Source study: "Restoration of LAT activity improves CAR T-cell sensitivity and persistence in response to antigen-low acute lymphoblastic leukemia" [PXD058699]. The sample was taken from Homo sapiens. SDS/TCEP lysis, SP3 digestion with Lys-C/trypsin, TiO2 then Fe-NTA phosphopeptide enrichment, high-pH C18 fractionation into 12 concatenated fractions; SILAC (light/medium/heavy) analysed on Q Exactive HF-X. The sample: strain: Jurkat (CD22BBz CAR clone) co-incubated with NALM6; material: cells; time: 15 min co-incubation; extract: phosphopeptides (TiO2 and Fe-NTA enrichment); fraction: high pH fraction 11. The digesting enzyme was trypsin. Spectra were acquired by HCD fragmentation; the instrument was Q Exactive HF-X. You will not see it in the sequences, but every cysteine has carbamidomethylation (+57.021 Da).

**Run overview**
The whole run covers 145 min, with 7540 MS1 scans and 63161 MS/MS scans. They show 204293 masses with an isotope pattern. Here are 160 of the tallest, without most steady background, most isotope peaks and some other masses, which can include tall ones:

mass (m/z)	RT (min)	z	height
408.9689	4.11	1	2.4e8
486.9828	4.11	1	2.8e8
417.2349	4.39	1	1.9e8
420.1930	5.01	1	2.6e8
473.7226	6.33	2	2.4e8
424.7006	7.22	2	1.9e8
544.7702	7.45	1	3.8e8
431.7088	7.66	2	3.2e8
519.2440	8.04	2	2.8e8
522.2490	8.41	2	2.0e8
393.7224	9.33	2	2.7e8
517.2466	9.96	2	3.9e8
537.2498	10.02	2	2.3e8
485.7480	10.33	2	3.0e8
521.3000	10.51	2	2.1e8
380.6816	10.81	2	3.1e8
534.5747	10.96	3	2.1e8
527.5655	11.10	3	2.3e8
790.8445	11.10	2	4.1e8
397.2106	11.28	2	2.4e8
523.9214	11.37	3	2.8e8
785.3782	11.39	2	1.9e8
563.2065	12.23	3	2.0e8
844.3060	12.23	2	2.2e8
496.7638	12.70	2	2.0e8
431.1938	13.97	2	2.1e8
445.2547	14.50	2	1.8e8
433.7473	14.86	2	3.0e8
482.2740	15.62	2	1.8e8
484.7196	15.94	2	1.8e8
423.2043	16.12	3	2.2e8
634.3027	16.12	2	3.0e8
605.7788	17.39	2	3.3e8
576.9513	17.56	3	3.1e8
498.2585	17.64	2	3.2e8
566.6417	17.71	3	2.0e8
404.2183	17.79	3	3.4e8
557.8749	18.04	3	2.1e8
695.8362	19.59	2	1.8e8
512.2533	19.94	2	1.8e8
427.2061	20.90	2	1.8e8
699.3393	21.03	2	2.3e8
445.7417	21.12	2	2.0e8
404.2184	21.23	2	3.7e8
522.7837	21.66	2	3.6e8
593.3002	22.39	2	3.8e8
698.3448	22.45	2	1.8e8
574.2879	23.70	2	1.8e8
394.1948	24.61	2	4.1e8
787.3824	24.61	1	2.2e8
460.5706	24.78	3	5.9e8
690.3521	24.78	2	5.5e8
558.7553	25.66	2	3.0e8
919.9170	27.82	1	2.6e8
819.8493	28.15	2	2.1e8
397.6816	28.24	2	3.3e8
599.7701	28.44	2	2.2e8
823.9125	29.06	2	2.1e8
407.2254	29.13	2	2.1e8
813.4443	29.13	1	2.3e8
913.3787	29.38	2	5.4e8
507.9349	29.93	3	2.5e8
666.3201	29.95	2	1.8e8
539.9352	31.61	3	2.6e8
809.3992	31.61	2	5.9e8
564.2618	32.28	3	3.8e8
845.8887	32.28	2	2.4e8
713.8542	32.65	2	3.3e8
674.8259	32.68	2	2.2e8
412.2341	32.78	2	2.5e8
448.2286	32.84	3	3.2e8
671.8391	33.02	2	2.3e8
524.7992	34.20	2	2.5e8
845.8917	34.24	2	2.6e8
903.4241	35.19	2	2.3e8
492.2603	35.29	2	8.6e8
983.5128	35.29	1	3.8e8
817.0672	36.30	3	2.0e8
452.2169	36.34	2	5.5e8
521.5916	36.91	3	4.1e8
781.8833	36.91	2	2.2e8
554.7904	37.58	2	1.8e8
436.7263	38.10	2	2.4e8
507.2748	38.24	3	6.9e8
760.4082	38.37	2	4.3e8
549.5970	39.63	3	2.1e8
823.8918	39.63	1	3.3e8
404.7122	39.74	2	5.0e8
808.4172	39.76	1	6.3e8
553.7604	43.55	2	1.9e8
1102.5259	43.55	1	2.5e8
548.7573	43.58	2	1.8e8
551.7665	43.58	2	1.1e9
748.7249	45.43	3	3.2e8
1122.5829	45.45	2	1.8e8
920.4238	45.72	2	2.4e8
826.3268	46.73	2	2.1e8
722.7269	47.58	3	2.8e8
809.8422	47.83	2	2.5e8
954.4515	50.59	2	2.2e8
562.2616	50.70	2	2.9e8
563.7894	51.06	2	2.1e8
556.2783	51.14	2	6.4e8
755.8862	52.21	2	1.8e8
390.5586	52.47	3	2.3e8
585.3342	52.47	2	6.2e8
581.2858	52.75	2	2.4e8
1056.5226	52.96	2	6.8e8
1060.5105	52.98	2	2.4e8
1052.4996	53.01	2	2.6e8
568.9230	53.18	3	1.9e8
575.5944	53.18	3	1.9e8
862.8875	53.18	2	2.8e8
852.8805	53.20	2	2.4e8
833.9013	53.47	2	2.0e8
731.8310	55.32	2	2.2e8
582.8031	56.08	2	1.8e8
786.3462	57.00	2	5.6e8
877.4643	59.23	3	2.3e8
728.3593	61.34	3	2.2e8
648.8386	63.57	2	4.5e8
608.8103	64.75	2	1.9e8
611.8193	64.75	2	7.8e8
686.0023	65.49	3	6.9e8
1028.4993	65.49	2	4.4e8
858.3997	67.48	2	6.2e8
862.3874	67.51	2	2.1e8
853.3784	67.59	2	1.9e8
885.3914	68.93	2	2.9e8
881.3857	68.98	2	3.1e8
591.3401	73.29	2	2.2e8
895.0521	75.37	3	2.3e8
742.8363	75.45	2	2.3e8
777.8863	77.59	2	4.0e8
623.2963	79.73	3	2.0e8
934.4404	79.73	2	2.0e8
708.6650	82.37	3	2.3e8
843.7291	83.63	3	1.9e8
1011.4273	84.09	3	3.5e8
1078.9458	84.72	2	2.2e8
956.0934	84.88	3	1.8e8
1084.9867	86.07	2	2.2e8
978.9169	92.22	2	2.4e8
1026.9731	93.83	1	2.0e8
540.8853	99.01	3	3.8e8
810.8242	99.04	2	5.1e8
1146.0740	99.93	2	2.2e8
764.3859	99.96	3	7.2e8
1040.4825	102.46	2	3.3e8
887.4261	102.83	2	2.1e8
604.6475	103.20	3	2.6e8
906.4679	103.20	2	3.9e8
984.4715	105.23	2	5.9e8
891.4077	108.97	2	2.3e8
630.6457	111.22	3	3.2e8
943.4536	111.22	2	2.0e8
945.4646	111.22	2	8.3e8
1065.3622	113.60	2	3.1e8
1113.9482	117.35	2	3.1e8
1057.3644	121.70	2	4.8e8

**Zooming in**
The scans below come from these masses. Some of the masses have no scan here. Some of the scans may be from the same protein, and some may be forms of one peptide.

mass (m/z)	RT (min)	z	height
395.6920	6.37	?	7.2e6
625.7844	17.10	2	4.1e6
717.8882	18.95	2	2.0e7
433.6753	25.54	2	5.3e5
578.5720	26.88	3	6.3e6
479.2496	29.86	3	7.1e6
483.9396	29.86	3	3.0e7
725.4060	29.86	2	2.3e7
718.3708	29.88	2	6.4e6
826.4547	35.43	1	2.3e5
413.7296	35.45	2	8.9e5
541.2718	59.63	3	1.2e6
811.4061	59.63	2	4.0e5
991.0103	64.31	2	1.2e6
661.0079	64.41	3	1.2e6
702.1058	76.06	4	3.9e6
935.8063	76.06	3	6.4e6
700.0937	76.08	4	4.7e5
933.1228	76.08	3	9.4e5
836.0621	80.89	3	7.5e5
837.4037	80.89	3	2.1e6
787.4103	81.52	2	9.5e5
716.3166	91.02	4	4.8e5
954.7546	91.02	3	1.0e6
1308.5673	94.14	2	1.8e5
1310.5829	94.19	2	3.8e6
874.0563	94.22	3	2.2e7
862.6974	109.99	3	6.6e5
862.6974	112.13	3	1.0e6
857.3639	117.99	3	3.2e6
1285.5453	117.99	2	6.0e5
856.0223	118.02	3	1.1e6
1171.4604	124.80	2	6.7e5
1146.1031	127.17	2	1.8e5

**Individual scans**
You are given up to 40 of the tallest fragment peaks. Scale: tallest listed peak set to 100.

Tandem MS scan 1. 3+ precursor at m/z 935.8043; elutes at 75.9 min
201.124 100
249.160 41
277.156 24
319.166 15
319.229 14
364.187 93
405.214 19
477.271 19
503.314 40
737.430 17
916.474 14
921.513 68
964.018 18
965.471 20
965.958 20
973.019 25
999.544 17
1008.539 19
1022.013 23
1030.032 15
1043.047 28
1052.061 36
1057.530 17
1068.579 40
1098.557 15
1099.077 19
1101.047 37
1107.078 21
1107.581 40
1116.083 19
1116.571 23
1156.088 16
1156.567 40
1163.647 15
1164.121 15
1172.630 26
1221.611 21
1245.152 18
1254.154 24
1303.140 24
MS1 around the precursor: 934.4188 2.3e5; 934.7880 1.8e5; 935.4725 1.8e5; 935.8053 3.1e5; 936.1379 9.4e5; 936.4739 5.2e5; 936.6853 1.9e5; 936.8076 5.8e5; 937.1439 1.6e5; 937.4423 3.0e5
Best match: TVYLQSALS(ph)SSTSAEK(+4)FPSPHPSPAK(+4)
Est. probability: 25%
Alternatives: TVYLQSALSSSTS(ph)AEK(+4)FPSPHPSPAK(+4) - 20%; TVYLQSALSS(ph)STSAEK(+4)FPSPHPSPAK(+4) - 15%; TVYLQSALSSS(ph)TSAEK(+4)FPSPHPSPAK(+4) - 15%
These differ only in where the modification sits.
Fragment assignments under the best match:
  201.124 b2
  364.187 b3
  921.513 y9
  249.160 int YL-CO
  503.314 y5
  1156.567 y22-NH3(2+)
  1068.579 y10
  1101.047 y21(2+)
  1052.061 y21-H3PO4(2+)
  1172.630 y23-H3PO4(2+)
  973.019 y19-H3PO4(2+)
  277.156 int YL
  1303.140 y24(2+)
  1254.154 y24-H3PO4(2+)
  1022.013 y19(2+)
  1221.611 y23(2+)
  965.471 y18(2+)
  1116.083 y22-H3PO4(2+)
  477.271 b4
  405.214 int YLQ
  1008.539 y20-H3PO4(2+)
  1057.530 y20(2+)
  737.430 y7
  916.474 y18-H3PO4(2+)
  319.229 y3

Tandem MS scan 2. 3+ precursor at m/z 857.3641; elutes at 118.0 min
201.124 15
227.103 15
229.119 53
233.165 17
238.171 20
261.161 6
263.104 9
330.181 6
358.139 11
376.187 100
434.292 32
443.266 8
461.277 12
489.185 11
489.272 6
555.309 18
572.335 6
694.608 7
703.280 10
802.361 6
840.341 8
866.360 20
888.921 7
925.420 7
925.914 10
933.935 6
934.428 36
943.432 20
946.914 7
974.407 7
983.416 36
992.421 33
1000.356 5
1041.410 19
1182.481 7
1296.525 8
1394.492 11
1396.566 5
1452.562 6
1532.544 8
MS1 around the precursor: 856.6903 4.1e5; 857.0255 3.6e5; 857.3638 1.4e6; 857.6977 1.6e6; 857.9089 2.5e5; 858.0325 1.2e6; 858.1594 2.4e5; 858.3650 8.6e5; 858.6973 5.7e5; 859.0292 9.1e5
Best match: LDFLPEMMVDHCS(ph)LNSS(ph)PVSK(+4)
Est. probability: 65%
Alternatives: LDFLPEMMVDHCS(ph)LNS(ph)SPVSK(+4) - 15%; LDFLPEMMVDHCSLNS(ph)S(ph)PVSK(+4) - 10%
These differ only in where the modification sits.
Fragment assignments under the best match:
  376.187 b3
  229.119 b2
  992.421 y17-H3PO4(2+)
  434.292 y4
  238.171 y2
  1041.410 y17(2+)
  233.165 int FL-CO
  227.103 int PE
  201.124 a2
  461.277 a4
  489.185 int PEMM
  703.280 int PEMMVD
  263.104 int DF
  489.272 b4
  802.361 y7
  261.161 int FL

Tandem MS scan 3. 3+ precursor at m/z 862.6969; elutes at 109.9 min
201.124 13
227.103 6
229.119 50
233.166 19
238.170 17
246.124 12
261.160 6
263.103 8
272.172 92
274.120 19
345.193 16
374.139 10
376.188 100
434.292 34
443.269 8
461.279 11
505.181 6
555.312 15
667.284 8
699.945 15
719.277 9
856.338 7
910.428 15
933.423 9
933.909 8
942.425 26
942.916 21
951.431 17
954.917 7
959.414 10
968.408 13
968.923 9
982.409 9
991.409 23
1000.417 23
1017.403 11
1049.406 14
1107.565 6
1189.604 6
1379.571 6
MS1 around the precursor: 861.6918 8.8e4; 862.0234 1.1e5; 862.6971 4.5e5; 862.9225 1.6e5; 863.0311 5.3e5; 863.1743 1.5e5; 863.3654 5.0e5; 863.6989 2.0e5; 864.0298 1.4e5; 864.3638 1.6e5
Best match: LDFLPEM(ox)MVDHCS(ph)LNSS(ph)PVSK(+4)
Est. probability: 40%
Alternatives: LDFLPEM(ox)MVDHCSLNS(ph)S(ph)PVSK(+4) - 25%; LDFLPEMM(ox)VDHCS(ph)LNS(ph)SPVSK(+4) - 10%; LDFLPEM(ox)MVDHCS(ph)LNS(ph)SPVSK(+4) - 10%
These differ only in where the modification sits.
Fragment assignments under the best match:
  376.188 b3
  229.119 b2
  434.292 y4
  1000.417 y17-H3PO4(2+)
  238.170 y2
  1049.406 y17(2+)
  201.124 a2
  1017.403 y17-CH4SO(2+)
  374.139 int PEM(ox)
  719.277 int PEM(ox)MVD
  505.181 int PEM(ox)M

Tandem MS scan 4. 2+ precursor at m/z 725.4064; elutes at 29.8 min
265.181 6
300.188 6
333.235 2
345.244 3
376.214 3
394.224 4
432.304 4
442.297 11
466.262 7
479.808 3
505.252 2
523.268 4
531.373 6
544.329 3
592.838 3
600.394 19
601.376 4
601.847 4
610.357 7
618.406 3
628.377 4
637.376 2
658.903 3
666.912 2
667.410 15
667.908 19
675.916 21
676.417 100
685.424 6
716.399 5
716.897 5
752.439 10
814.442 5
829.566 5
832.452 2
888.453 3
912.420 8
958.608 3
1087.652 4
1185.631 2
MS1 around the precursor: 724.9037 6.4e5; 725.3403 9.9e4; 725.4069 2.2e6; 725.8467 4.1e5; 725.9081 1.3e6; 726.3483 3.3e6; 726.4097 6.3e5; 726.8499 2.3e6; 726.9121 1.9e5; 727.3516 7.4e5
Best match: R(+6)AVVVS(ph)PK(+4)EENK(+4)
Est. probability: 99%
Fragment assignments:
  676.417 parent-H3PO4(2+)
  600.394 b6-H3PO4
  752.439 y6
  531.373 b5
  265.181 y2
  716.897 parent-NH3(2+)
  716.399 parent-H2O(2+)
  829.566 b8-H3PO4
  523.268 y4
  1087.652 b10-H3PO4
  394.224 y3
  432.304 b4
  376.214 y3-H2O
  544.329 b10-H3PO4(2+)
  958.608 b9-H3PO4
  479.808 b9-H3PO4(2+)
  637.376 y5-H2O
  505.252 y4-H2O
  333.235 b3
  1185.631 b10

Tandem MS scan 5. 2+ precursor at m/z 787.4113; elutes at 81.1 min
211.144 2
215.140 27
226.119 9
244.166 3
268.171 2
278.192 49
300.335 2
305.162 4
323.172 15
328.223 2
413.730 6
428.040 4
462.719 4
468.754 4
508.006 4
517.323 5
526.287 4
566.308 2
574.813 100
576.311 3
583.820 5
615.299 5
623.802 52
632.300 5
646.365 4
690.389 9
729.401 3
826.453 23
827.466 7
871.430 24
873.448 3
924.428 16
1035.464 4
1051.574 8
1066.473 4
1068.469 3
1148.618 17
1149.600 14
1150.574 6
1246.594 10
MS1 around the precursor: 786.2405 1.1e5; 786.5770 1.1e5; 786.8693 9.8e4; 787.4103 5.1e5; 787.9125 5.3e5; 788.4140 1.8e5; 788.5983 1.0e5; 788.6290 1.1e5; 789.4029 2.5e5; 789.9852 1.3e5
Best match: TLIPPQPPDVAS(ph)PR(+6)
Est. probability: 99%
Fragment assignments:
  574.813 y11-H3PO4(2+)
  623.802 y11(2+)
  278.192 y2
  215.140 b2
  826.453 y8-H3PO4
  1148.618 y11-H3PO4
  924.428 y8
  323.172 int PPQ
  1246.594 y11
  226.119 int PQ
  1051.574 y10-H3PO4
  827.466 b8-NH3
  413.730 y8-H3PO4(2+)
  517.323 y5-H3PO4
  615.299 y5
  526.287 y10-H3PO4(2+)
  462.719 y8(2+)
  1035.464 y9-NH3
  729.401 y7-H3PO4
  211.144 int IP
  328.223 b3

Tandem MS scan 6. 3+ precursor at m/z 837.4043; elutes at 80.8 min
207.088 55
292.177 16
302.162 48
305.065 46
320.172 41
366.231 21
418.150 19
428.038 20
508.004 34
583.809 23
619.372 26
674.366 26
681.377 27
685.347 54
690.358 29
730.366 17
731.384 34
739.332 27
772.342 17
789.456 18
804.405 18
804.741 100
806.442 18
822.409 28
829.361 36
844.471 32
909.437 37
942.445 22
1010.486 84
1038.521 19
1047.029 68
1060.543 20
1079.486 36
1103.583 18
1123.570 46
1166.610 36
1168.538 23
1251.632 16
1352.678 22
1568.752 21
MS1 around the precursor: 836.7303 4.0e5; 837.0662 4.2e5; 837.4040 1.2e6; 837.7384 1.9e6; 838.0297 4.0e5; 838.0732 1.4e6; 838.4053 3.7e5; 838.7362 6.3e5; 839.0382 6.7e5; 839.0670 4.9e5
Best match: HS(ph)LPSGLGLSETQITSHGFDNTK(+4)
Est. probability: 99%
Fragment assignments:
  804.741 parent-H3PO4(3+)
  1010.486 y9
  1047.029 y20(2+)
  207.088 b2-H3PO4
  685.347 y6
  305.065 b2
  1123.570 y10
  320.172 b3-H3PO4
  909.437 y8
  829.361 b8
  731.384 b8-H3PO4
  844.471 b9-H3PO4
  822.409 y7
  674.366 b7-H3PO4
  1352.678 y12
  942.445 b9
  1568.752 y14
  366.231 y3
  1060.543 b11-H3PO4
  1038.521 y20-NH3(2+)
  418.150 b3
  772.342 b7
  1251.632 y11

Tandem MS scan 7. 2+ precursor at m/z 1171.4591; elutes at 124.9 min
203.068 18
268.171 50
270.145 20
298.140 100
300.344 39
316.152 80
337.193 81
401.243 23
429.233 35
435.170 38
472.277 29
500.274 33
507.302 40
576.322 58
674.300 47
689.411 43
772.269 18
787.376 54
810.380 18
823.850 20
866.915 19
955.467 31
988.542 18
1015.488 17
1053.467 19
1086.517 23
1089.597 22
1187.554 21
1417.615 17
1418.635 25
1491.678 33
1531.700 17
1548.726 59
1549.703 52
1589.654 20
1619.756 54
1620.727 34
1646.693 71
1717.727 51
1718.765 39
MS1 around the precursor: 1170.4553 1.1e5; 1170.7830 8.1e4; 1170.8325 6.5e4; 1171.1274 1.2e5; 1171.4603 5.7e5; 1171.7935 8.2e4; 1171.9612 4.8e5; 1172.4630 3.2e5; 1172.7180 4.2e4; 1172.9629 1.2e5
Best match: unidentified

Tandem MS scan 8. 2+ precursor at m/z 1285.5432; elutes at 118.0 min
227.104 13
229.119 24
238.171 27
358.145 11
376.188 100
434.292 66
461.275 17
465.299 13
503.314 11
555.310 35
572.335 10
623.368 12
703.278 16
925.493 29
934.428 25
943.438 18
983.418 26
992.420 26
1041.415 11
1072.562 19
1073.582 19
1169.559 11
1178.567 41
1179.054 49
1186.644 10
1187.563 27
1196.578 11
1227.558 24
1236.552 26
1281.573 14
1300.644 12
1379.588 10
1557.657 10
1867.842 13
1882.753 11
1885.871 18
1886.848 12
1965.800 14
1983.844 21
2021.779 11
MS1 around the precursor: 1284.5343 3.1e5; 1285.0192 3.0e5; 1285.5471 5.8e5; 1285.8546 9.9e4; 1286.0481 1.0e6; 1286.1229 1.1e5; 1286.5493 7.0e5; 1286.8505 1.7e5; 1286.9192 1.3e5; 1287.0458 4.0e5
Best match: LDFLPEMMVDHCS(ph)LNSS(ph)PVSK(+4)
Est. probability: 65%
Alternatives: LDFLPEMMVDHCSLNS(ph)S(ph)PVSK(+4) - 25%
These differ only in where the modification sits.
Fragment assignments under the best match:
  376.188 b3
  434.292 y4
  238.171 y2
  1236.552 parent-H3PO4(2+)
  992.420 y17-H3PO4(2+)
  229.119 b2
  1983.844 y17-H3PO4
  703.278 int PEMMVD
  1281.573 y11-H3PO4
  1041.415 y17(2+)
  358.145 int PEM
  503.314 y5-H3PO4
  1882.753 b15
  1557.657 b13-H3PO4

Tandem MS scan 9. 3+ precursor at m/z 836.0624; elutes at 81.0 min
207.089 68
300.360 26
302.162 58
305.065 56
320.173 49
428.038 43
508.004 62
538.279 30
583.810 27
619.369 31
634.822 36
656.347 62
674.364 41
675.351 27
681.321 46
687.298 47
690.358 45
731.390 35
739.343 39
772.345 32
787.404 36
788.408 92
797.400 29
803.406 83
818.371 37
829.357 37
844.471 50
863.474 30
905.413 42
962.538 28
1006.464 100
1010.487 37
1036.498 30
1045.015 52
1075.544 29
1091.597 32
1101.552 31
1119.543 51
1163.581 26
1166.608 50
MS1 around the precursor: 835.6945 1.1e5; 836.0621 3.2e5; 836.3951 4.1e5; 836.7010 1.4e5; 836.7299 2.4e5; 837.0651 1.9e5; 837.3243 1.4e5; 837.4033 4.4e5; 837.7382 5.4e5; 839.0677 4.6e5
Against scan 6, the neutral mass is about 4.03 Da lighter. The peaks in common include that scan's b2, b7 and b8. Moved by the same mass: scan 6's y6 to 681.321, y7 to 818.371, y8 to 905.413, y9 to 1006.464, y10 to 1119.543.
Best match: HS(ph)LPSGLGLSETQITSHGFDNTK
Est. probability: 98%
Fragment assignments:
  1006.464 y9
  803.406 parent-H3PO4(3+)
  207.089 b2-H3PO4
  305.065 b2
  1045.015 y20(2+)
  1119.543 y10
  844.471 b9-H3PO4
  320.173 b3-H3PO4
  681.321 y6
  905.413 y8
  674.364 b7-H3PO4
  739.343 y13(2+)
  818.371 y7
  829.357 b8
  731.390 b8-H3PO4
  772.345 b7
  1101.552 y21(2+)
  1036.498 y20-NH3(2+)

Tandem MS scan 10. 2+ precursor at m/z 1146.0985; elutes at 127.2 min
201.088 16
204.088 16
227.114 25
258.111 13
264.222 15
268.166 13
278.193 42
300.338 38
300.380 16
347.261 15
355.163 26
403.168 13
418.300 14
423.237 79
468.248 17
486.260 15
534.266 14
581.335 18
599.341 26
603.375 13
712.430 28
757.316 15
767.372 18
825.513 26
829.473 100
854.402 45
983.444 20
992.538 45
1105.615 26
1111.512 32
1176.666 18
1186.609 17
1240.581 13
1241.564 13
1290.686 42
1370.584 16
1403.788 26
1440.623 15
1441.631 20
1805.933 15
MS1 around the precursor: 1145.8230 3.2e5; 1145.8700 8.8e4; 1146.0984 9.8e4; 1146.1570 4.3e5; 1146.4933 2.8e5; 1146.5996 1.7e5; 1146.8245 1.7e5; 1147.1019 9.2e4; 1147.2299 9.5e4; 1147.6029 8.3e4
Best match: DGTVLCELINALYPEGQAPVK(+4)
Est. probability: 99%
Fragment assignments:
  829.473 y8
  992.538 y9
  1290.686 y12
  1403.788 y13
  1105.615 y10
  355.163 b4-H2O
  1176.666 y11
  468.248 b5-H2O
  757.316 b7-H2O
  347.261 y3
  486.260 b5
  1805.933 y16
  418.300 y4
  603.375 y6
  403.168 int LCE
  268.166 int APV

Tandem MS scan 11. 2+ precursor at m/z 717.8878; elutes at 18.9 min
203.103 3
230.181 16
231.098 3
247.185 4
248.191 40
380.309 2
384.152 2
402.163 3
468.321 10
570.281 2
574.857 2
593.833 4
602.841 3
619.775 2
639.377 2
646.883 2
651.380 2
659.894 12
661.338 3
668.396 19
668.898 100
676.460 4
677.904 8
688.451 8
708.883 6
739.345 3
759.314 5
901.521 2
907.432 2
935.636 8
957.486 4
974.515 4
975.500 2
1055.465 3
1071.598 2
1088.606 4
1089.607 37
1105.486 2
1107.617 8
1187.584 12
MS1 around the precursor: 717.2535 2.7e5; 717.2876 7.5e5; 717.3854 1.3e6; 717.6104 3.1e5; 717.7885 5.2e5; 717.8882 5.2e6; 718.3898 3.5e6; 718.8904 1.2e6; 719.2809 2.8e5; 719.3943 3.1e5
Best match: STSGS(ph)PR(+6)PAGAK(+4)PK(+4)
Est. probability: 60%
Alternatives: STS(ph)GSPR(+6)PAGAK(+4)PK(+4) - 20%
These differ only in where the modification sits.
Fragment assignments under the best match:
  668.898 parent-H3PO4(2+)
  248.191 y2
  1089.607 b12-H3PO4
  230.181 y2-H2O
  1187.584 b12
  468.321 y9(2+)
  935.636 y9
  708.883 parent-H2O(2+)
  759.314 b7
  957.486 b11-H3PO4
  593.833 b13-H3PO4(2+)
  676.460 y7
  661.338 b7-H3PO4
  1055.465 b11
  402.163 b5-H3PO4
  574.857 y12-H3PO4(2+)
  380.309 y3

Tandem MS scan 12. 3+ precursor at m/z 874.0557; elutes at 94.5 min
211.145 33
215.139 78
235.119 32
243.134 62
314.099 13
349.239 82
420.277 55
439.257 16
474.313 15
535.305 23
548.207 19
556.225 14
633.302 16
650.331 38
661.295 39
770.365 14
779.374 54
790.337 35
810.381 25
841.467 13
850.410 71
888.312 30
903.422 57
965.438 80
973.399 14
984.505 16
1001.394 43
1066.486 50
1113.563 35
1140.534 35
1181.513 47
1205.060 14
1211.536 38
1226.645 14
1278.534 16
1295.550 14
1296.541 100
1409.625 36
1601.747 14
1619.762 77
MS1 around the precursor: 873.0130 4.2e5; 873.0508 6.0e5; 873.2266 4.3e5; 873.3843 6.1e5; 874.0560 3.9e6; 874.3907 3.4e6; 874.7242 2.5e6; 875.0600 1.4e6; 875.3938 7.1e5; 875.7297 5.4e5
Best match: IEDS(ph)EPHIPLIDDTDAEDDAPTK(+4)
Est. probability: 99%
Fragment assignments:
  1296.541 y12
  349.239 y3
  965.438 y9
  215.139 a2
  1619.762 y15
  850.410 y8
  243.134 b2
  903.422 b8-H3PO4
  420.277 y4
  779.374 y7
  1066.486 y10
  1181.513 y11
  1001.394 b8
  1211.536 b10
  650.331 y6
  1409.625 y13
  790.337 b7-H3PO4
  1140.534 y21-H3PO4(2+)
  1113.563 b10-H3PO4
  211.145 int IP
  235.119 int PH
  888.312 b7
  810.381 y15(2+)
  535.305 y5
  633.302 y6-NH3
  439.257 int PLID
  1278.534 y12-H2O
  973.399 a8
  1205.060 y22-H3PO4(2+)
  1601.747 y15-H2O
  556.225 b5-H3PO4
  1226.645 b11-H3PO4

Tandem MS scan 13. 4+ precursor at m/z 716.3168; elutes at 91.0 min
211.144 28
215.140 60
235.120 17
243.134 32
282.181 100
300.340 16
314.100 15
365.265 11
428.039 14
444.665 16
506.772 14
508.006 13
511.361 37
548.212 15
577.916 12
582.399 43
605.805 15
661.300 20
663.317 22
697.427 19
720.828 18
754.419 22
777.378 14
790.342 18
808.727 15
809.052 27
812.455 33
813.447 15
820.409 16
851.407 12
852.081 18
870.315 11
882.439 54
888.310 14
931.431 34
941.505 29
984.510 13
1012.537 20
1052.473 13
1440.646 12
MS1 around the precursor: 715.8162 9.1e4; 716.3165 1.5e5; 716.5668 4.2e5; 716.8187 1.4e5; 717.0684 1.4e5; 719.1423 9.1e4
Against scan 12, this peptide measures about 242.09 Da heavier. The peaks in common include scan 12's b2 and b7. Moved by the same mass, divided by the ion's charge: that scan's y15(2+) to 931.431 (y16(2+) here).
Best match: IEDS(ph)EPHIPLIDDT(ph)DAEDDAPTK(+4)R(+6)
Est. probability: 99%
Fragment assignments:
  215.140 a2
  882.439 y16-H3PO4(2+)
  582.399 y5
  511.361 y4
  931.431 y16(2+)
  812.455 y7
  243.134 b2
  941.505 y8
  211.144 int IP
  663.317 y12-H3PO4(2+)
  1012.537 y9
  697.427 y6
  790.342 b7-H3PO4
  720.828 y13-H3PO4(2+)
  235.120 int PH
  444.665 b7(2+)
  605.805 y11-H3PO4(2+)
  506.772 y9(2+)
  888.310 b7
  777.378 y14-H3PO4(2+)
  1440.646 y13-H3PO4
  870.315 b7-H2O

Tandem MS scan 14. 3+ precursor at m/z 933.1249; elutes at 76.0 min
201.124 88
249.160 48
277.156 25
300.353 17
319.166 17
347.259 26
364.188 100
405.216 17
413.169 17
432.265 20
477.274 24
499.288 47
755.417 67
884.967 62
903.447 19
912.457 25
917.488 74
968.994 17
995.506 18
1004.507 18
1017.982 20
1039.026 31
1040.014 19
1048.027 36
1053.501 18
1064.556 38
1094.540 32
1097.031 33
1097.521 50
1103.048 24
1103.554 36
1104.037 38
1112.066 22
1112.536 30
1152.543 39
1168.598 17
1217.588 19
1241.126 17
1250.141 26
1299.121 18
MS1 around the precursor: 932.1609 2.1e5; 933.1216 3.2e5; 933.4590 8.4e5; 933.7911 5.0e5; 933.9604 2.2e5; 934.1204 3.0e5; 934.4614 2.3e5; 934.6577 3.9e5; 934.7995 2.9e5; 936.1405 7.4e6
Best match: TVYLQSALS(ph)SSTSAEKFPSPHPSPAK
Est. probability: 25%
Alternatives: TVYLQSALSSSTS(ph)AEKFPSPHPSPAK - 20%; TVYLQSALSSS(ph)TSAEKFPSPHPSPAK - 15%; TVYLQSALSS(ph)STSAEKFPSPHPSPAK - 15%
These differ only in where the modification sits.
Fragment assignments under the best match:
  364.188 b3
  201.124 b2
  917.488 y9
  249.160 int YL-CO
  499.288 y5
  1152.543 y22-NH3(2+)
  1064.556 y10
  1048.027 y21-H3PO4(2+)
  1250.141 y24-H3PO4(2+)
  912.457 y18-H3PO4(2+)
  277.156 int YL
  477.274 b4
  1112.066 y22-H3PO4(2+)
  1017.982 y19(2+)
  1217.588 y23(2+)
  1299.121 y24(2+)
  1004.507 y20-H3PO4(2+)
  1053.501 y20(2+)
  1168.598 y23-H3PO4(2+)
  405.216 int YLQ
  968.994 y19-H3PO4(2+)

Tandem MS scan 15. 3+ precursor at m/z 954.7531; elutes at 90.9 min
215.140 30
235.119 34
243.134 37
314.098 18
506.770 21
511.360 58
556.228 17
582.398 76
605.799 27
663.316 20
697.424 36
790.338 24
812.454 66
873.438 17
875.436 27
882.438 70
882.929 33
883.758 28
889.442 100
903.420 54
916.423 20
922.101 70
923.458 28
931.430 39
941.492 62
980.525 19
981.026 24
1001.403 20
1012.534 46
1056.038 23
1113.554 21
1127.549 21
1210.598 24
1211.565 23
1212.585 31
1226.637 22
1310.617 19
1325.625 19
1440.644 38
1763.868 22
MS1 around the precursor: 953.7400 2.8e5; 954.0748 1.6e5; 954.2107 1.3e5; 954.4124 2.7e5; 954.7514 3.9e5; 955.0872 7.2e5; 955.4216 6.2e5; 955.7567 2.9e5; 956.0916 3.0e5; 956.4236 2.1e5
The same neutral mass as scan 13, at another charge and at about the same time. The peaks in common include that scan's y4, y5, y6, y7, y8, y9, y9(2+) and y16(2+).
Best match: IEDS(ph)EPHIPLIDDT(ph)DAEDDAPTK(+4)R(+6)
Est. probability: 99%
Fragment assignments:
  582.398 y5
  882.438 y16-H3PO4(2+)
  922.101 parent-H3PO4(3+)
  812.454 y7
  941.492 y8
  511.360 y4
  903.420 b8-H3PO4
  1012.534 y9
  931.430 y16(2+)
  1440.644 y13-H3PO4
  243.134 b2
  697.424 y6
  235.119 int PH
  215.140 a2
  605.799 y11-H3PO4(2+)
  1210.598 y11-H3PO4
  790.338 b7-H3PO4
  1056.038 y19-H3PO4(2+)
  1226.637 b11-H3PO4
  1763.868 y16-H3PO4
  506.770 y9(2+)
  1113.554 b10-H3PO4
  1127.549 y10
  663.316 y12-H3PO4(2+)
  1001.403 b8
  1325.625 y12-H3PO4
  556.228 b5-H3PO4

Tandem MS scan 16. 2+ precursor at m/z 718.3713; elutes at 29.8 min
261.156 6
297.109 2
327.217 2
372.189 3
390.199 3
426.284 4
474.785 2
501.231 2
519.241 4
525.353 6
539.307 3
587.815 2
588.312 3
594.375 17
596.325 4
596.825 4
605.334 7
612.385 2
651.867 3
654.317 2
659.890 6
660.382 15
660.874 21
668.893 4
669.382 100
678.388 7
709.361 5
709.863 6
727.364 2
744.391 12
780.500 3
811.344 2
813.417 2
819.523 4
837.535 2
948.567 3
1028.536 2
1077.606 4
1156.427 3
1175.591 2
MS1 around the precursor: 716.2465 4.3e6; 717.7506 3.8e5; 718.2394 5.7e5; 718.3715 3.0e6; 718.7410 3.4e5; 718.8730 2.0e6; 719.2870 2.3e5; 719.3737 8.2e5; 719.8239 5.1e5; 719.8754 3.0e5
Best match: RAVVVS(ph)PKEENK
Est. probability: 99%
Fragment assignments:
  669.382 parent-H3PO4(2+)
  594.375 b6-H3PO4
  744.391 y6
  261.156 y2
  709.863 parent-NH3(2+)
  525.353 b5
  709.361 parent-H2O(2+)
  596.825 b11-H3PO4(2+) 13C
  426.284 b4
  819.523 b8-H3PO4
  519.241 y4
  1077.606 b10-H3PO4
  596.325 b11-H3PO4(2+)
  372.189 y3-H2O
  539.307 b10-H3PO4(2+)
  948.567 b9-H3PO4
  390.199 y3
  474.785 b9-H3PO4(2+)
  1175.591 b10
  501.231 y4-H2O
  327.217 b3
  813.417 y7-H3PO4
  1028.536 b9-H2O
  727.364 y6-NH3

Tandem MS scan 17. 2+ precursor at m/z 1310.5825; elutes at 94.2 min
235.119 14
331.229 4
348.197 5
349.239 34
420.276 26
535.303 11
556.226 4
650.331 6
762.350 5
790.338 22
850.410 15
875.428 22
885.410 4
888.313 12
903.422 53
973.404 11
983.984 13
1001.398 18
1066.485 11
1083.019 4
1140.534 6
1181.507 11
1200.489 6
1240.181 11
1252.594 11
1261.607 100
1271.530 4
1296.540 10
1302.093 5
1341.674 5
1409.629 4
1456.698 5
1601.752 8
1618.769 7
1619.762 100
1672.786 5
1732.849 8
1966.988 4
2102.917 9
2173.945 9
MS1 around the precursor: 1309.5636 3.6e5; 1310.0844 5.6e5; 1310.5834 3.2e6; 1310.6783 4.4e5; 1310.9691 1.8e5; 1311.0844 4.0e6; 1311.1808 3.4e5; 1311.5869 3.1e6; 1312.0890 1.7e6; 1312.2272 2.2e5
Same neutral mass as scan 12, at another charge and at about the same time. Recurring here: that scan's y5, y6, y8, y10, y11, y12, y13 and y15.
Best match: IEDS(ph)EPHIPLIDDTDAEDDAPTK(+4)
Est. probability: 99%
Fragment assignments:
  1619.762 y15
  903.422 b8-H3PO4
  349.239 y3
  420.276 y4
  790.338 b7-H3PO4
  1001.398 b8
  850.410 y8
  235.119 int PH
  983.984 y18(2+)
  888.313 b7
  1066.485 y10
  535.303 y5
  973.404 a8
  1181.507 y11
  1296.540 y12
  2173.945 b20-H3PO4
  2102.917 b19-H3PO4
  1601.752 y15-H2O
  1732.849 y16
  650.331 y6
  1140.534 y21-H3PO4(2+)
  1456.698 b13-H3PO4
  1672.786 b15-H3PO4
  1341.674 b12-H3PO4
  762.350 y7-NH3
  1083.019 y20-H3PO4(2+)
  1409.629 y13
  556.226 b5-H3PO4
  331.229 y3-H2O

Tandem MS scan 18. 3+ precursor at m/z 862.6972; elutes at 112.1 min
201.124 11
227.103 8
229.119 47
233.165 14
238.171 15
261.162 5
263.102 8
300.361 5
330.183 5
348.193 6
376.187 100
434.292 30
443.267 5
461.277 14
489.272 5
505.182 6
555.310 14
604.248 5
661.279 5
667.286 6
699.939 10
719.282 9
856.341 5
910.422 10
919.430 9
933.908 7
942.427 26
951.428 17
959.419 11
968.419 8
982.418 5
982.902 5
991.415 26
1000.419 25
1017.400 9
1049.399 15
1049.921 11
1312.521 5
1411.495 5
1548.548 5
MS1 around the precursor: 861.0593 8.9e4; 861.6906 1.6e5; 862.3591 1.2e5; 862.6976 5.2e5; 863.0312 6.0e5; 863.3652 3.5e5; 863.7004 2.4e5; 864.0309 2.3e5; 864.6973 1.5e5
Best match: LDFLPEMM(ox)VDHCS(ph)LNSS(ph)PVSK(+4)
Est. probability: 40%
Alternatives: LDFLPEMM(ox)VDHCSLNS(ph)S(ph)PVSK(+4) - 25%; LDFLPEMM(ox)VDHCS(ph)LNS(ph)SPVSK(+4) - 10%; LDFLPEM(ox)MVDHCS(ph)LNS(ph)SPVSK(+4) - 10%
These differ only in where the modification sits.
Fragment assignments under the best match:
  376.187 b3
  229.119 b2
  434.292 y4
  1000.419 y17-H3PO4(2+)
  1049.399 y17(2+)
  238.171 y2
  233.165 int FL-CO
  461.277 a4
  201.124 a2
  227.103 int PE
  263.102 int DF
  505.182 int PEMM(ox)
  348.193 a3
  261.162 int FL
  489.272 b4
  604.248 int PEMM(ox)V

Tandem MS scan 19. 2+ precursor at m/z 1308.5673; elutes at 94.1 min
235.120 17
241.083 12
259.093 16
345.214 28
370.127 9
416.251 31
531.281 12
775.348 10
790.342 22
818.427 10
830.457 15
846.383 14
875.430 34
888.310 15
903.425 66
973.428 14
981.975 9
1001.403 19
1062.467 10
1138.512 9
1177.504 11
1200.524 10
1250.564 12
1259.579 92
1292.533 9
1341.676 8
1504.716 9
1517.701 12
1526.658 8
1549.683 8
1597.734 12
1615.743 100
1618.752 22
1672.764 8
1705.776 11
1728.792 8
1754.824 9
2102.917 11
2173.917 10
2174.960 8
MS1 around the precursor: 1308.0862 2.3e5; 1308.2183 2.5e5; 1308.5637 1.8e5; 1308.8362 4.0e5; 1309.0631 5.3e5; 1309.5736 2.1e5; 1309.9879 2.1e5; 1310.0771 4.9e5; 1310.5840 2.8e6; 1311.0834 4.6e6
Compared with scan 12, the neutral mass is about 4.03 Da lighter. The peaks in common include that scan's b7 and b8. Shifted by that mass: that scan's y3 to 345.214, y4 to 416.251, y5 to 531.281, y7 to 775.348, y8 to 846.383.
Best match: IEDS(ph)EPHIPLIDDTDAEDDAPTK
Est. probability: 99%
Fragment assignments:
  1615.743 y15
  1259.579 parent-H3PO4(2+)
  903.425 b8-H3PO4
  416.251 y4
  345.214 y3
  790.342 b7-H3PO4
  1001.403 b8
  235.120 int PH
  888.310 b7
  846.383 y8
  1597.734 y15-H2O
  531.281 y5
  1177.504 y11
  2102.917 b19-H3PO4
  2173.917 b20-H3PO4
  1062.467 y10
  775.348 y7
  981.975 y18(2+)
  1292.533 y12
  1138.512 y21-H3PO4(2+)
  1341.676 b12-H3PO4
  1672.764 b15-H3PO4

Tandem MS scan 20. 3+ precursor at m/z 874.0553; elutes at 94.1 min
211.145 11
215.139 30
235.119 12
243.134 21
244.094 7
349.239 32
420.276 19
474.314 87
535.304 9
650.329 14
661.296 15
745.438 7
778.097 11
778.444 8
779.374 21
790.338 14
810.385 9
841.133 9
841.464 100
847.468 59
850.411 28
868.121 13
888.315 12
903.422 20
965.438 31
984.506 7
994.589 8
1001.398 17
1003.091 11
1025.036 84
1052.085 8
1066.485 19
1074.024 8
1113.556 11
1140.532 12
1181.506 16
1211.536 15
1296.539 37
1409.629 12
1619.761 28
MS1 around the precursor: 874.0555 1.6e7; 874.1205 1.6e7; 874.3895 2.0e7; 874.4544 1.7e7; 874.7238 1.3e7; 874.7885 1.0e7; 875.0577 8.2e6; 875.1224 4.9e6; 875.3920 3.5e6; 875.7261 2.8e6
Same precursor as scan 12 and at about the same time. Shared peaks include scan 12's y8, y9, y10, y11, y12, y13, y15 and y15(2+).
Best match: IEDS(ph)EPHIPLIDDTDAEDDAPTK(+4)
Est. probability: 99%
Fragment assignments:
  1296.539 y12
  349.239 y3
  965.438 y9
  215.139 a2
  850.411 y8
  1619.761 y15
  243.134 b2
  779.374 y7
  903.422 b8-H3PO4
  420.276 y4
  1066.485 y10
  1001.398 b8
  1181.506 y11
  1211.536 b10
  650.329 y6
  790.338 b7-H3PO4
  235.119 int PH
  888.315 b7
  1140.532 y21-H3PO4(2+)
  1409.629 y13
  211.145 int IP
  1113.556 b10-H3PO4
  810.385 y15(2+)
  535.304 y5

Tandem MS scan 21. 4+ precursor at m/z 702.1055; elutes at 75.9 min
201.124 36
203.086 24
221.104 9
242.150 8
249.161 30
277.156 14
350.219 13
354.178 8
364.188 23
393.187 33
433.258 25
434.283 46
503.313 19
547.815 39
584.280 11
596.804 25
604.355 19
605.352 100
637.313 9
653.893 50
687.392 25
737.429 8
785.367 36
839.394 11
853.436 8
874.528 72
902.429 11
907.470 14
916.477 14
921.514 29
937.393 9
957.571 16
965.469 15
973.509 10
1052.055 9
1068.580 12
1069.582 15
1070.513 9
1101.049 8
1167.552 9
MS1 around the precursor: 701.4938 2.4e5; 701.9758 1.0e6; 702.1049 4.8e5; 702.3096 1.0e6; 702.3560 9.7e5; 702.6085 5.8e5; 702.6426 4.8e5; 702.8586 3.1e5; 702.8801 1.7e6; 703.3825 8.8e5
Best match: TVYLQSALSSS(ph)TSAEK(+4)FPSPHPSPAK(+4)
Est. probability: 25%
Alternatives: TVYLQSALSS(ph)STSAEK(+4)FPSPHPSPAK(+4) - 20%; TVYLQSALSSSTS(ph)AEK(+4)FPSPHPSPAK(+4) - 20%; TVYLQSALS(ph)SSTSAEK(+4)FPSPHPSPAK(+4) - 15%
These differ only in where the modification sits.
Fragment assignments under the best match:
  201.124 b2
  921.514 y9
  364.188 b3
  503.313 y5
  965.469 y18(2+)
  1069.582 y10 13C
  916.477 y18-H3PO4(2+)
  1068.580 y10
  1052.055 y21-H3PO4(2+)
  1101.049 y21(2+)
  737.429 y7

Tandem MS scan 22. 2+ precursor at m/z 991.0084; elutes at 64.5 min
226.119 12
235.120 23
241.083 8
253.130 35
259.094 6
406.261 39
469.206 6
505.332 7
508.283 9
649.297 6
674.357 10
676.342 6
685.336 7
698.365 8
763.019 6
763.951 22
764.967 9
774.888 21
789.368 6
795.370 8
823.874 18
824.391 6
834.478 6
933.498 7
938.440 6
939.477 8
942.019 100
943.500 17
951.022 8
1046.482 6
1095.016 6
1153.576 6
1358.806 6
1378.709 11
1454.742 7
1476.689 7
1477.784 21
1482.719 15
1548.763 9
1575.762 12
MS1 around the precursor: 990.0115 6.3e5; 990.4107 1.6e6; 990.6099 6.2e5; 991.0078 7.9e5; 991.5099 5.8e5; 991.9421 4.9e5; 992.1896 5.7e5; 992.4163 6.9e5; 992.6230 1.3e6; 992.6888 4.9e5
Best match: S(ph)EASPAPR(+6)PPASLEVPSAK(+4)
Est. probability: 45%
Alternatives: SEAS(ph)PAPR(+6)PPASLEVPSAK(+4) - 45%
These differ only in where the modification sits.
Fragment assignments under the best match:
  942.019 parent-H3PO4(2+)
  406.261 y4
  763.951 y15(2+)
  1477.784 b15-H3PO4
  1575.762 b15
  1378.709 b14-H3PO4
  505.332 y5
  1476.689 b14
  1358.806 y13

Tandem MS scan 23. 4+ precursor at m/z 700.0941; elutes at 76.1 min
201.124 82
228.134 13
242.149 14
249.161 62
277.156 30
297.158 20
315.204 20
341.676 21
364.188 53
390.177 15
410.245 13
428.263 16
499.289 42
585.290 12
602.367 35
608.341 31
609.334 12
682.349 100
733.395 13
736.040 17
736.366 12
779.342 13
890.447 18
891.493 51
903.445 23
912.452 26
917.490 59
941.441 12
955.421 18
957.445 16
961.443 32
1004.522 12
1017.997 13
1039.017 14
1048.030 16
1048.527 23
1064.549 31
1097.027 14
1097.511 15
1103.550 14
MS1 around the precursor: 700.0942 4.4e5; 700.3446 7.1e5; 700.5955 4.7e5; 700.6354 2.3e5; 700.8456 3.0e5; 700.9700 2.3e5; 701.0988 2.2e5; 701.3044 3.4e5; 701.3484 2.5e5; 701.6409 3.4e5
Best match: TVYLQSALSSS(ph)TSAEKFPSPHPSPAK
Est. probability: 25%
Alternatives: TVYLQSALSS(ph)STSAEKFPSPHPSPAK - 20%; TVYLQSALSSSTS(ph)AEKFPSPHPSPAK - 20%; TVYLQSALS(ph)SSTSAEKFPSPHPSPAK - 15%
These differ only in where the modification sits.
Fragment assignments under the best match:
  201.124 b2
  917.490 y9
  364.188 b3
  499.289 y5
  961.443 y18(2+)
  1064.549 y10
  912.452 y18-H3PO4(2+)
  1048.527 y21-H3PO4(2+) 13C
  315.204 y3
  1048.030 y21-H3PO4(2+)
  1097.027 y21(2+)
  733.395 y7
  1017.997 y19(2+)
  1004.522 y20-H3PO4(2+)

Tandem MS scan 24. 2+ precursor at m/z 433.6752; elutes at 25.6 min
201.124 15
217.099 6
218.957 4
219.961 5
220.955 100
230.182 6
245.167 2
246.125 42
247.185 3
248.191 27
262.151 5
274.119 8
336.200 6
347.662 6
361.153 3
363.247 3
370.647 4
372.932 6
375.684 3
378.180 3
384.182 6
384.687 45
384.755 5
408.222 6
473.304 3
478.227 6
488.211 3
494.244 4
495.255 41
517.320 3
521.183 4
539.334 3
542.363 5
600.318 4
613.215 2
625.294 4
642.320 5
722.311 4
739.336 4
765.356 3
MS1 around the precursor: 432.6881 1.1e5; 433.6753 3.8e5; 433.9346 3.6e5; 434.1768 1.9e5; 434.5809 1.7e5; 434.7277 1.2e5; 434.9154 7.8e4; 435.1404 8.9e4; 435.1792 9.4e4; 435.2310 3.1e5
Best match: GS(ph)FSCPK(+4)
Est. probability: 99%
Fragment assignments:
  384.687 parent-H3PO4(2+)
  495.255 y4
  248.191 y2
  274.119 b3-H3PO4
  230.182 y2-H2O
  478.227 y4-NH3
  408.222 y3
  642.320 y5
  521.183 b5-H3PO4
  625.294 y5-NH3
  361.153 b4-H3PO4

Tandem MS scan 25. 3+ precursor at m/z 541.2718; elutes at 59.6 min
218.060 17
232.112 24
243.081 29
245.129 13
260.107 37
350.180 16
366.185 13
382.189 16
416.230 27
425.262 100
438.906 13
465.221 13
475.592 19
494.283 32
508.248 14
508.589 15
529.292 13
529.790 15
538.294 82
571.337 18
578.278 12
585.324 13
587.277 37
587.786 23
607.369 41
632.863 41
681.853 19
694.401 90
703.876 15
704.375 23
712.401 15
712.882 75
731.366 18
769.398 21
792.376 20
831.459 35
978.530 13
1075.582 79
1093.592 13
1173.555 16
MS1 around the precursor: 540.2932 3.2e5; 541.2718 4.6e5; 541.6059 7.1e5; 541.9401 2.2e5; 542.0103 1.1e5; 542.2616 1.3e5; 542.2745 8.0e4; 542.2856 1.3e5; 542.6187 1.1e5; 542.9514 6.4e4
Best match: VCGK(+4)PFHSLS(ph)PFR(+6)
Est. probability: 99%
Fragment assignments:
  425.262 y3
  694.401 y6-H3PO4
  538.294 y9-H3PO4(2+)
  1075.582 y9-H3PO4
  712.882 y12-H3PO4(2+)
  632.863 y11-H3PO4(2+)
  607.369 y5-H3PO4
  587.277 y9(2+)
  260.107 b2
  831.459 y7-H3PO4
  494.283 y4-H3PO4
  416.230 y7-H3PO4(2+)
  232.112 a2
  792.376 y6
  681.853 y11(2+)
  218.060 int CG
  1173.555 y9
  350.180 int CGK(+4)
  382.189 int PFH
  508.248 y12(3+)
  465.221 y7(2+)
  245.129 int PF
  978.530 y8-H3PO4
  578.278 y9-H2O(2+)

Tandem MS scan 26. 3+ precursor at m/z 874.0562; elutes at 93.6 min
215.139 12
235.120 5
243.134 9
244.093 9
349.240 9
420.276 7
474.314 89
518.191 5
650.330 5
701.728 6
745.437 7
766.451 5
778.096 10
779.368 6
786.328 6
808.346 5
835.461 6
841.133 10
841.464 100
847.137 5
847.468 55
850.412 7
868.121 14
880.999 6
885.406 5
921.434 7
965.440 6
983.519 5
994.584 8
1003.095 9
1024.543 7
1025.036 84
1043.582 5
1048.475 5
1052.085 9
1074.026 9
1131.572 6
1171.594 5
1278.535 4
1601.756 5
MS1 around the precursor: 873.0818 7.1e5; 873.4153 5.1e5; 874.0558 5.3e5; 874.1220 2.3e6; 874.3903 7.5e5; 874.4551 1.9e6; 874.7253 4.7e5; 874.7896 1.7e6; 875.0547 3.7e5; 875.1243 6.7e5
Same precursor as scan 12. A modification may sit on another residue here, which would move the fragments between the two sites. The peaks in common include scan 12's b2, y3, y4, y6, y7, y8 and y9.
Best match: IEDSEPHIPLIDDT(ph)DAEDDAPTK(+4)
Est. probability: 99%
Fragment assignments:
  215.139 a2
  349.240 y3
  243.134 b2
  850.412 y8
  921.434 b8
  420.276 y4
  1131.572 b10
  779.368 y7
  965.440 y9
  1601.756 y15-H3PO4
  808.346 b7
  1048.475 y10-H3PO4
  650.330 y6
  1278.535 y12-H3PO4

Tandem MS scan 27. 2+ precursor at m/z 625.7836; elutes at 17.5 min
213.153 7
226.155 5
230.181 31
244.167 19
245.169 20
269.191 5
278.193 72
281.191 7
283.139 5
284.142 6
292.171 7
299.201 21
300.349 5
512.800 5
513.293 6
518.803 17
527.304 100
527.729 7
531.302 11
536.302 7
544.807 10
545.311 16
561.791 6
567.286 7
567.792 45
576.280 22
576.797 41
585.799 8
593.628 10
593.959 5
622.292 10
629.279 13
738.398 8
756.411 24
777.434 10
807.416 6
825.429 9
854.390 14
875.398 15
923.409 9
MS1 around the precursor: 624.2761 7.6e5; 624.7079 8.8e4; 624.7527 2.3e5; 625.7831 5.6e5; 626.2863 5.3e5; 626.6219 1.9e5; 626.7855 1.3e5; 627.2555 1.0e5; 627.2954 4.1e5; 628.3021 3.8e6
Best match: K(+4)PS(ph)PQPSS(ph)PR(+6)
Est. probability: 70%
Fragment assignments:
  278.193 y2
  576.797 parent-H3PO4(2+)
  230.181 b2
  756.411 y7-H3PO4
  299.201 b3-H3PO4
  875.398 b8-H3PO4
  854.390 y7
  629.279 y5
  531.302 y5-H3PO4
  622.292 b5
  923.409 y8-H3PO4
  213.153 b2-NH3

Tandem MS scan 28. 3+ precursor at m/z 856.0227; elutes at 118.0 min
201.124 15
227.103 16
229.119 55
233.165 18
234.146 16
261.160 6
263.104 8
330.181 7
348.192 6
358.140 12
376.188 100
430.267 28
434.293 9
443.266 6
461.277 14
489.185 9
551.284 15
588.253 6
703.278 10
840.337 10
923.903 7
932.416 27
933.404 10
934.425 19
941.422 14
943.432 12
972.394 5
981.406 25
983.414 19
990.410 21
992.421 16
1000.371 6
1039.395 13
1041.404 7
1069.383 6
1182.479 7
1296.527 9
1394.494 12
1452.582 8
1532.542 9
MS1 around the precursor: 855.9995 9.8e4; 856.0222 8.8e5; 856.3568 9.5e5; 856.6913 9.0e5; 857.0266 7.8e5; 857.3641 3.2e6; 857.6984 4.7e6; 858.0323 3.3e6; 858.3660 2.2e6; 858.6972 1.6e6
Best match: LDFLPEMMVDHCS(ph)LNSS(ph)PVSK
Est. probability: 45%
Alternatives: LDFLPEMMVDHCSLNS(ph)S(ph)PVSK - 30%; LDFLPEMMVDHCS(ph)LNS(ph)SPVSK - 15%
These differ only in where the modification sits.
Fragment assignments under the best match:
  376.188 b3
  229.119 b2
  430.267 y4
  990.410 y17-H3PO4(2+)
  233.165 int FL-CO
  234.146 y2
  227.103 int PE
  201.124 a2
  1039.395 y17(2+)
  703.278 int PEMMVD
  489.185 int PEMM
  263.104 int DF
  261.160 int FL
  348.192 a3
  588.253 int PEMMV

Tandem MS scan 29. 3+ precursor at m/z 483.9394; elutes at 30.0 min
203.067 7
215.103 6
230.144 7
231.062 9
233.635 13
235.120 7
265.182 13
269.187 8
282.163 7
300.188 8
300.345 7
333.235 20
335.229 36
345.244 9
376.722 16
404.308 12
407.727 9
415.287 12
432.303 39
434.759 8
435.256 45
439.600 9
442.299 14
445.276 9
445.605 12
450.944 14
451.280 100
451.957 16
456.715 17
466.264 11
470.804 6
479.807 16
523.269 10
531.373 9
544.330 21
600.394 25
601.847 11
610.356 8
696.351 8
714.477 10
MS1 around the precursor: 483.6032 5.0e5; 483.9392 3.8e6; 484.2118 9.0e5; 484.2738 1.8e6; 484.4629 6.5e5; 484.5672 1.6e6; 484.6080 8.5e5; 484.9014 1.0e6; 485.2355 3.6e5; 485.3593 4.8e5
Same neutral mass as scan 4, at another charge and at about the same time. Shared peaks include scan 4's b3, b4, b5, y2 and y4.
Best match: R(+6)AVVVS(ph)PK(+4)EENK(+4)
Est. probability: 99%
Fragment assignments:
  451.280 parent-H3PO4(3+)
  432.303 b4
  600.394 b6-H3PO4
  544.330 b10-H3PO4(2+)
  333.235 b3
  376.722 y6(2+)
  479.807 b9-H3PO4(2+)
  265.182 y2
  415.287 b8-H3PO4(2+)
  404.308 a4
  523.269 y4
  531.373 b5

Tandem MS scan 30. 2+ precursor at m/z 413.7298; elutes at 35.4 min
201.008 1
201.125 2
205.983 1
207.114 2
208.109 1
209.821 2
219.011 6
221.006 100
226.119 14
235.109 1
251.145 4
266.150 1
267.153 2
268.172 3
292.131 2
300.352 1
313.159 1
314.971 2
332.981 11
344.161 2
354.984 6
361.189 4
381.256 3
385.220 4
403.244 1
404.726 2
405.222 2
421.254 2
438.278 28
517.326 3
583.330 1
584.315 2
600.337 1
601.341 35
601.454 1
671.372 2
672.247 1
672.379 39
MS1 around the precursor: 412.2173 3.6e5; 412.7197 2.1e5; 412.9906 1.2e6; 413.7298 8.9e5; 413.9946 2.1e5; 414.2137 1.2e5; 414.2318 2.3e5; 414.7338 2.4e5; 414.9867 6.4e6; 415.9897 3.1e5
Best match: GPAYGLSR(+6)
Est. probability: 99%
Fragment assignments:
  672.379 y6
  601.341 y5
  438.278 y4
  226.119 b3
  251.145 y2-NH3
  385.220 y7(2+)
  268.172 y2
  381.256 y3
  292.131 int AYG
  404.726 parent-H2O(2+)
  201.125 int LS
  207.114 int AY-CO
  421.254 y4-NH3
  584.315 y5-NH3
  405.222 parent-NH3(2+)
  208.109 b3-H2O
  235.109 int AY
  583.330 y5-H2O

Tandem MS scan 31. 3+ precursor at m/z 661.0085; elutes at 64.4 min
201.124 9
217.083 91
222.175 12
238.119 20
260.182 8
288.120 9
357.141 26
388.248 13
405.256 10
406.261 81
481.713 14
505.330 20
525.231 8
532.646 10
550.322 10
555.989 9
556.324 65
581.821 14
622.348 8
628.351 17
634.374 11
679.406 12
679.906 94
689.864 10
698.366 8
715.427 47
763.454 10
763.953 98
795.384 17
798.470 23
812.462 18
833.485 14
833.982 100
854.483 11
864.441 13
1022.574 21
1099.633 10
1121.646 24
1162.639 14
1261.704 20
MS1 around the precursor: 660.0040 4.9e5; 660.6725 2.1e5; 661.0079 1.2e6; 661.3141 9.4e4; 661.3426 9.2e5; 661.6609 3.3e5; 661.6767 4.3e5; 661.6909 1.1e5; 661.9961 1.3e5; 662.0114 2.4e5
Best match: SEAS(ph)PAPR(+6)PPASLEVPSAK(+4)
Est. probability: 99%
Fragment assignments:
  833.982 y17-H3PO4(2+)
  763.953 y15(2+)
  679.906 y13(2+)
  217.083 b2
  406.261 y4
  715.427 y14(2+)
  357.141 b4-H3PO4
  798.470 y16-H3PO4(2+)
  505.330 y5
  628.351 parent-H3PO4(3+)
  481.713 b9-NH3(2+)
  388.248 y4-H2O
  222.175 y2
  634.374 y6
  550.322 y11(2+)
  1099.633 y11
  689.864 b14-H3PO4(2+)
  201.124 int SL
  288.120 b3
  525.231 b6-H3PO4
  260.182 int PR(+6)

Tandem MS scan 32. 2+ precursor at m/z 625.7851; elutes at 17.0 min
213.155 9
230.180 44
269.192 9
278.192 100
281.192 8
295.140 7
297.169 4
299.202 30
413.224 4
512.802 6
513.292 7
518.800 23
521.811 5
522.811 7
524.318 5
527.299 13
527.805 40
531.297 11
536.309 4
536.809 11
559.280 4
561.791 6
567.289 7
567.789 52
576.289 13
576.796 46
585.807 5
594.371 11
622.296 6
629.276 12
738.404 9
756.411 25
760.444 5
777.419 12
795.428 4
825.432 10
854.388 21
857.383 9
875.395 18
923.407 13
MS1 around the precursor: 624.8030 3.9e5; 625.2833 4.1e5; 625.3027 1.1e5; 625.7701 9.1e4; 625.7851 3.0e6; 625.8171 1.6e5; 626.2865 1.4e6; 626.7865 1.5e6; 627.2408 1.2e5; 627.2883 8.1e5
Best match: K(+4)PS(ph)PQPSS(ph)PR(+6)
Est. probability: 65%
Fragment assignments:
  278.192 y2
  576.796 parent-H3PO4(2+)
  230.180 b2
  299.202 b3-H3PO4
  756.411 y7-H3PO4
  854.388 y7
  875.395 b8-H3PO4
  923.407 y8-H3PO4
  629.276 y5
  531.297 y5-H3PO4
  213.155 b2-NH3
  622.296 b5
  524.318 b5-H3PO4

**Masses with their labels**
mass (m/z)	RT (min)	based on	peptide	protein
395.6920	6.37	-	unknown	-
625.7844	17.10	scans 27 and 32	K(+4)PS(ph)PQPSS(ph)PR(+6) (uncertain)	CCNK, if the peptide is right
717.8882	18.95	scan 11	STSGS(ph)PR(+6)PAGAK(+4)PK(+4) (uncertain)	SAP130, if the peptide is right
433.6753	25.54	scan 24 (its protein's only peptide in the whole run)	GS(ph)FSCPK(+4)	SZT2 (rests on one peptide)
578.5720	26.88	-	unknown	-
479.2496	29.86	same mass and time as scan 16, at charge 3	RAVVVS(ph)PKEENK	CCNK
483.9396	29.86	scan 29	R(+6)AVVVS(ph)PK(+4)EENK(+4)	CCNK
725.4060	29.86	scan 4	R(+6)AVVVS(ph)PK(+4)EENK(+4)	CCNK
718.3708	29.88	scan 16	RAVVVS(ph)PKEENK	CCNK
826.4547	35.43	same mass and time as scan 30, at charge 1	GPAYGLSR(+6)	TAGLN2
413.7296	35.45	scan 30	GPAYGLSR(+6)	TAGLN2
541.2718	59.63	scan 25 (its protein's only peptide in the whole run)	VCGK(+4)PFHSLS(ph)PFR(+6)	ZNF136 (rests on one peptide)
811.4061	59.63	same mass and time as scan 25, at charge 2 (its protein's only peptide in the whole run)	VCGK(+4)PFHSLS(ph)PFR(+6)	ZNF136 (rests on one peptide)
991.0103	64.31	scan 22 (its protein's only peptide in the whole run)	S(ph)EASPAPR(+6)PPASLEVPSAK(+4) (site uncertain)	FAM193B (rests on one peptide)
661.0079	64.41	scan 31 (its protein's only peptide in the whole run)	SEAS(ph)PAPR(+6)PPASLEVPSAK(+4)	FAM193B (rests on one peptide)
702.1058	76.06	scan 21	TVYLQSALSSS(ph)TSAEK(+4)FPSPHPSPAK(+4) (only a guess)	EI24, if the peptide is right
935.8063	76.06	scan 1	TVYLQSALS(ph)SSTSAEK(+4)FPSPHPSPAK(+4) (only a guess)	EI24, if the peptide is right
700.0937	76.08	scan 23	TVYLQSALSSS(ph)TSAEKFPSPHPSPAK (only a guess)	EI24, if the peptide is right
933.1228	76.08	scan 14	TVYLQSALS(ph)SSTSAEKFPSPHPSPAK (only a guess)	EI24, if the peptide is right
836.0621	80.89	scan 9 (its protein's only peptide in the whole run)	HS(ph)LPSGLGLSETQITSHGFDNTK	ARFIP1 (rests on one peptide)
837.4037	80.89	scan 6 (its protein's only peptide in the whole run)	HS(ph)LPSGLGLSETQITSHGFDNTK(+4)	ARFIP1 (rests on one peptide)
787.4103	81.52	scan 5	TLIPPQPPDVAS(ph)PR(+6)	SAP130
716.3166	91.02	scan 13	IEDS(ph)EPHIPLIDDT(ph)DAEDDAPTK(+4)R(+6)	ATP2B1
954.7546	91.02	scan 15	IEDS(ph)EPHIPLIDDT(ph)DAEDDAPTK(+4)R(+6)	ATP2B1
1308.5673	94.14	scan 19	IEDS(ph)EPHIPLIDDTDAEDDAPTK	ATP2B1
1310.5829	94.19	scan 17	IEDS(ph)EPHIPLIDDTDAEDDAPTK(+4)	ATP2B1
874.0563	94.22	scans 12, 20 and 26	IEDS(ph)EPHIPLIDDTDAEDDAPTK(+4)	ATP2B1
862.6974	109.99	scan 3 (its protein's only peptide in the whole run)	LDFLPEM(ox)MVDHCS(ph)LNSS(ph)PVSK(+4) (site uncertain)	CELF1 (rests on one peptide)
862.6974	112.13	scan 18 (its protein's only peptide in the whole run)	LDFLPEMM(ox)VDHCS(ph)LNSS(ph)PVSK(+4) (site uncertain)	CELF1 (rests on one peptide)
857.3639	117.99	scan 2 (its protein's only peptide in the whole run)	LDFLPEMMVDHCS(ph)LNSS(ph)PVSK(+4) (site uncertain)	CELF1 (rests on one peptide)
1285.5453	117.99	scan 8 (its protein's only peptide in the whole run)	LDFLPEMMVDHCS(ph)LNSS(ph)PVSK(+4) (site uncertain)	CELF1 (rests on one peptide)
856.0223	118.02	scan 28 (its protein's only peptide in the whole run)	LDFLPEMMVDHCS(ph)LNSS(ph)PVSK (site uncertain)	CELF1 (rests on one peptide)
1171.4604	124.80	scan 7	unknown	-
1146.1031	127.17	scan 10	DGTVLCELINALYPEGQAPVK(+4)	TAGLN2

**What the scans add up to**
- Scans 10 and 30: 2 peptides of Transgelin-2 (TAGLN2, P37802). These scans cover residues 5-12 and 58-78 of its 199 residues.
- Scans 12, 13, 15, 17, 19, 20 and 26: 2 peptides of Plasma membrane calcium-transporting ATPase 1 (ATP2B1, P20020). These scans cover residues 1152-1175 of its 1220 residues.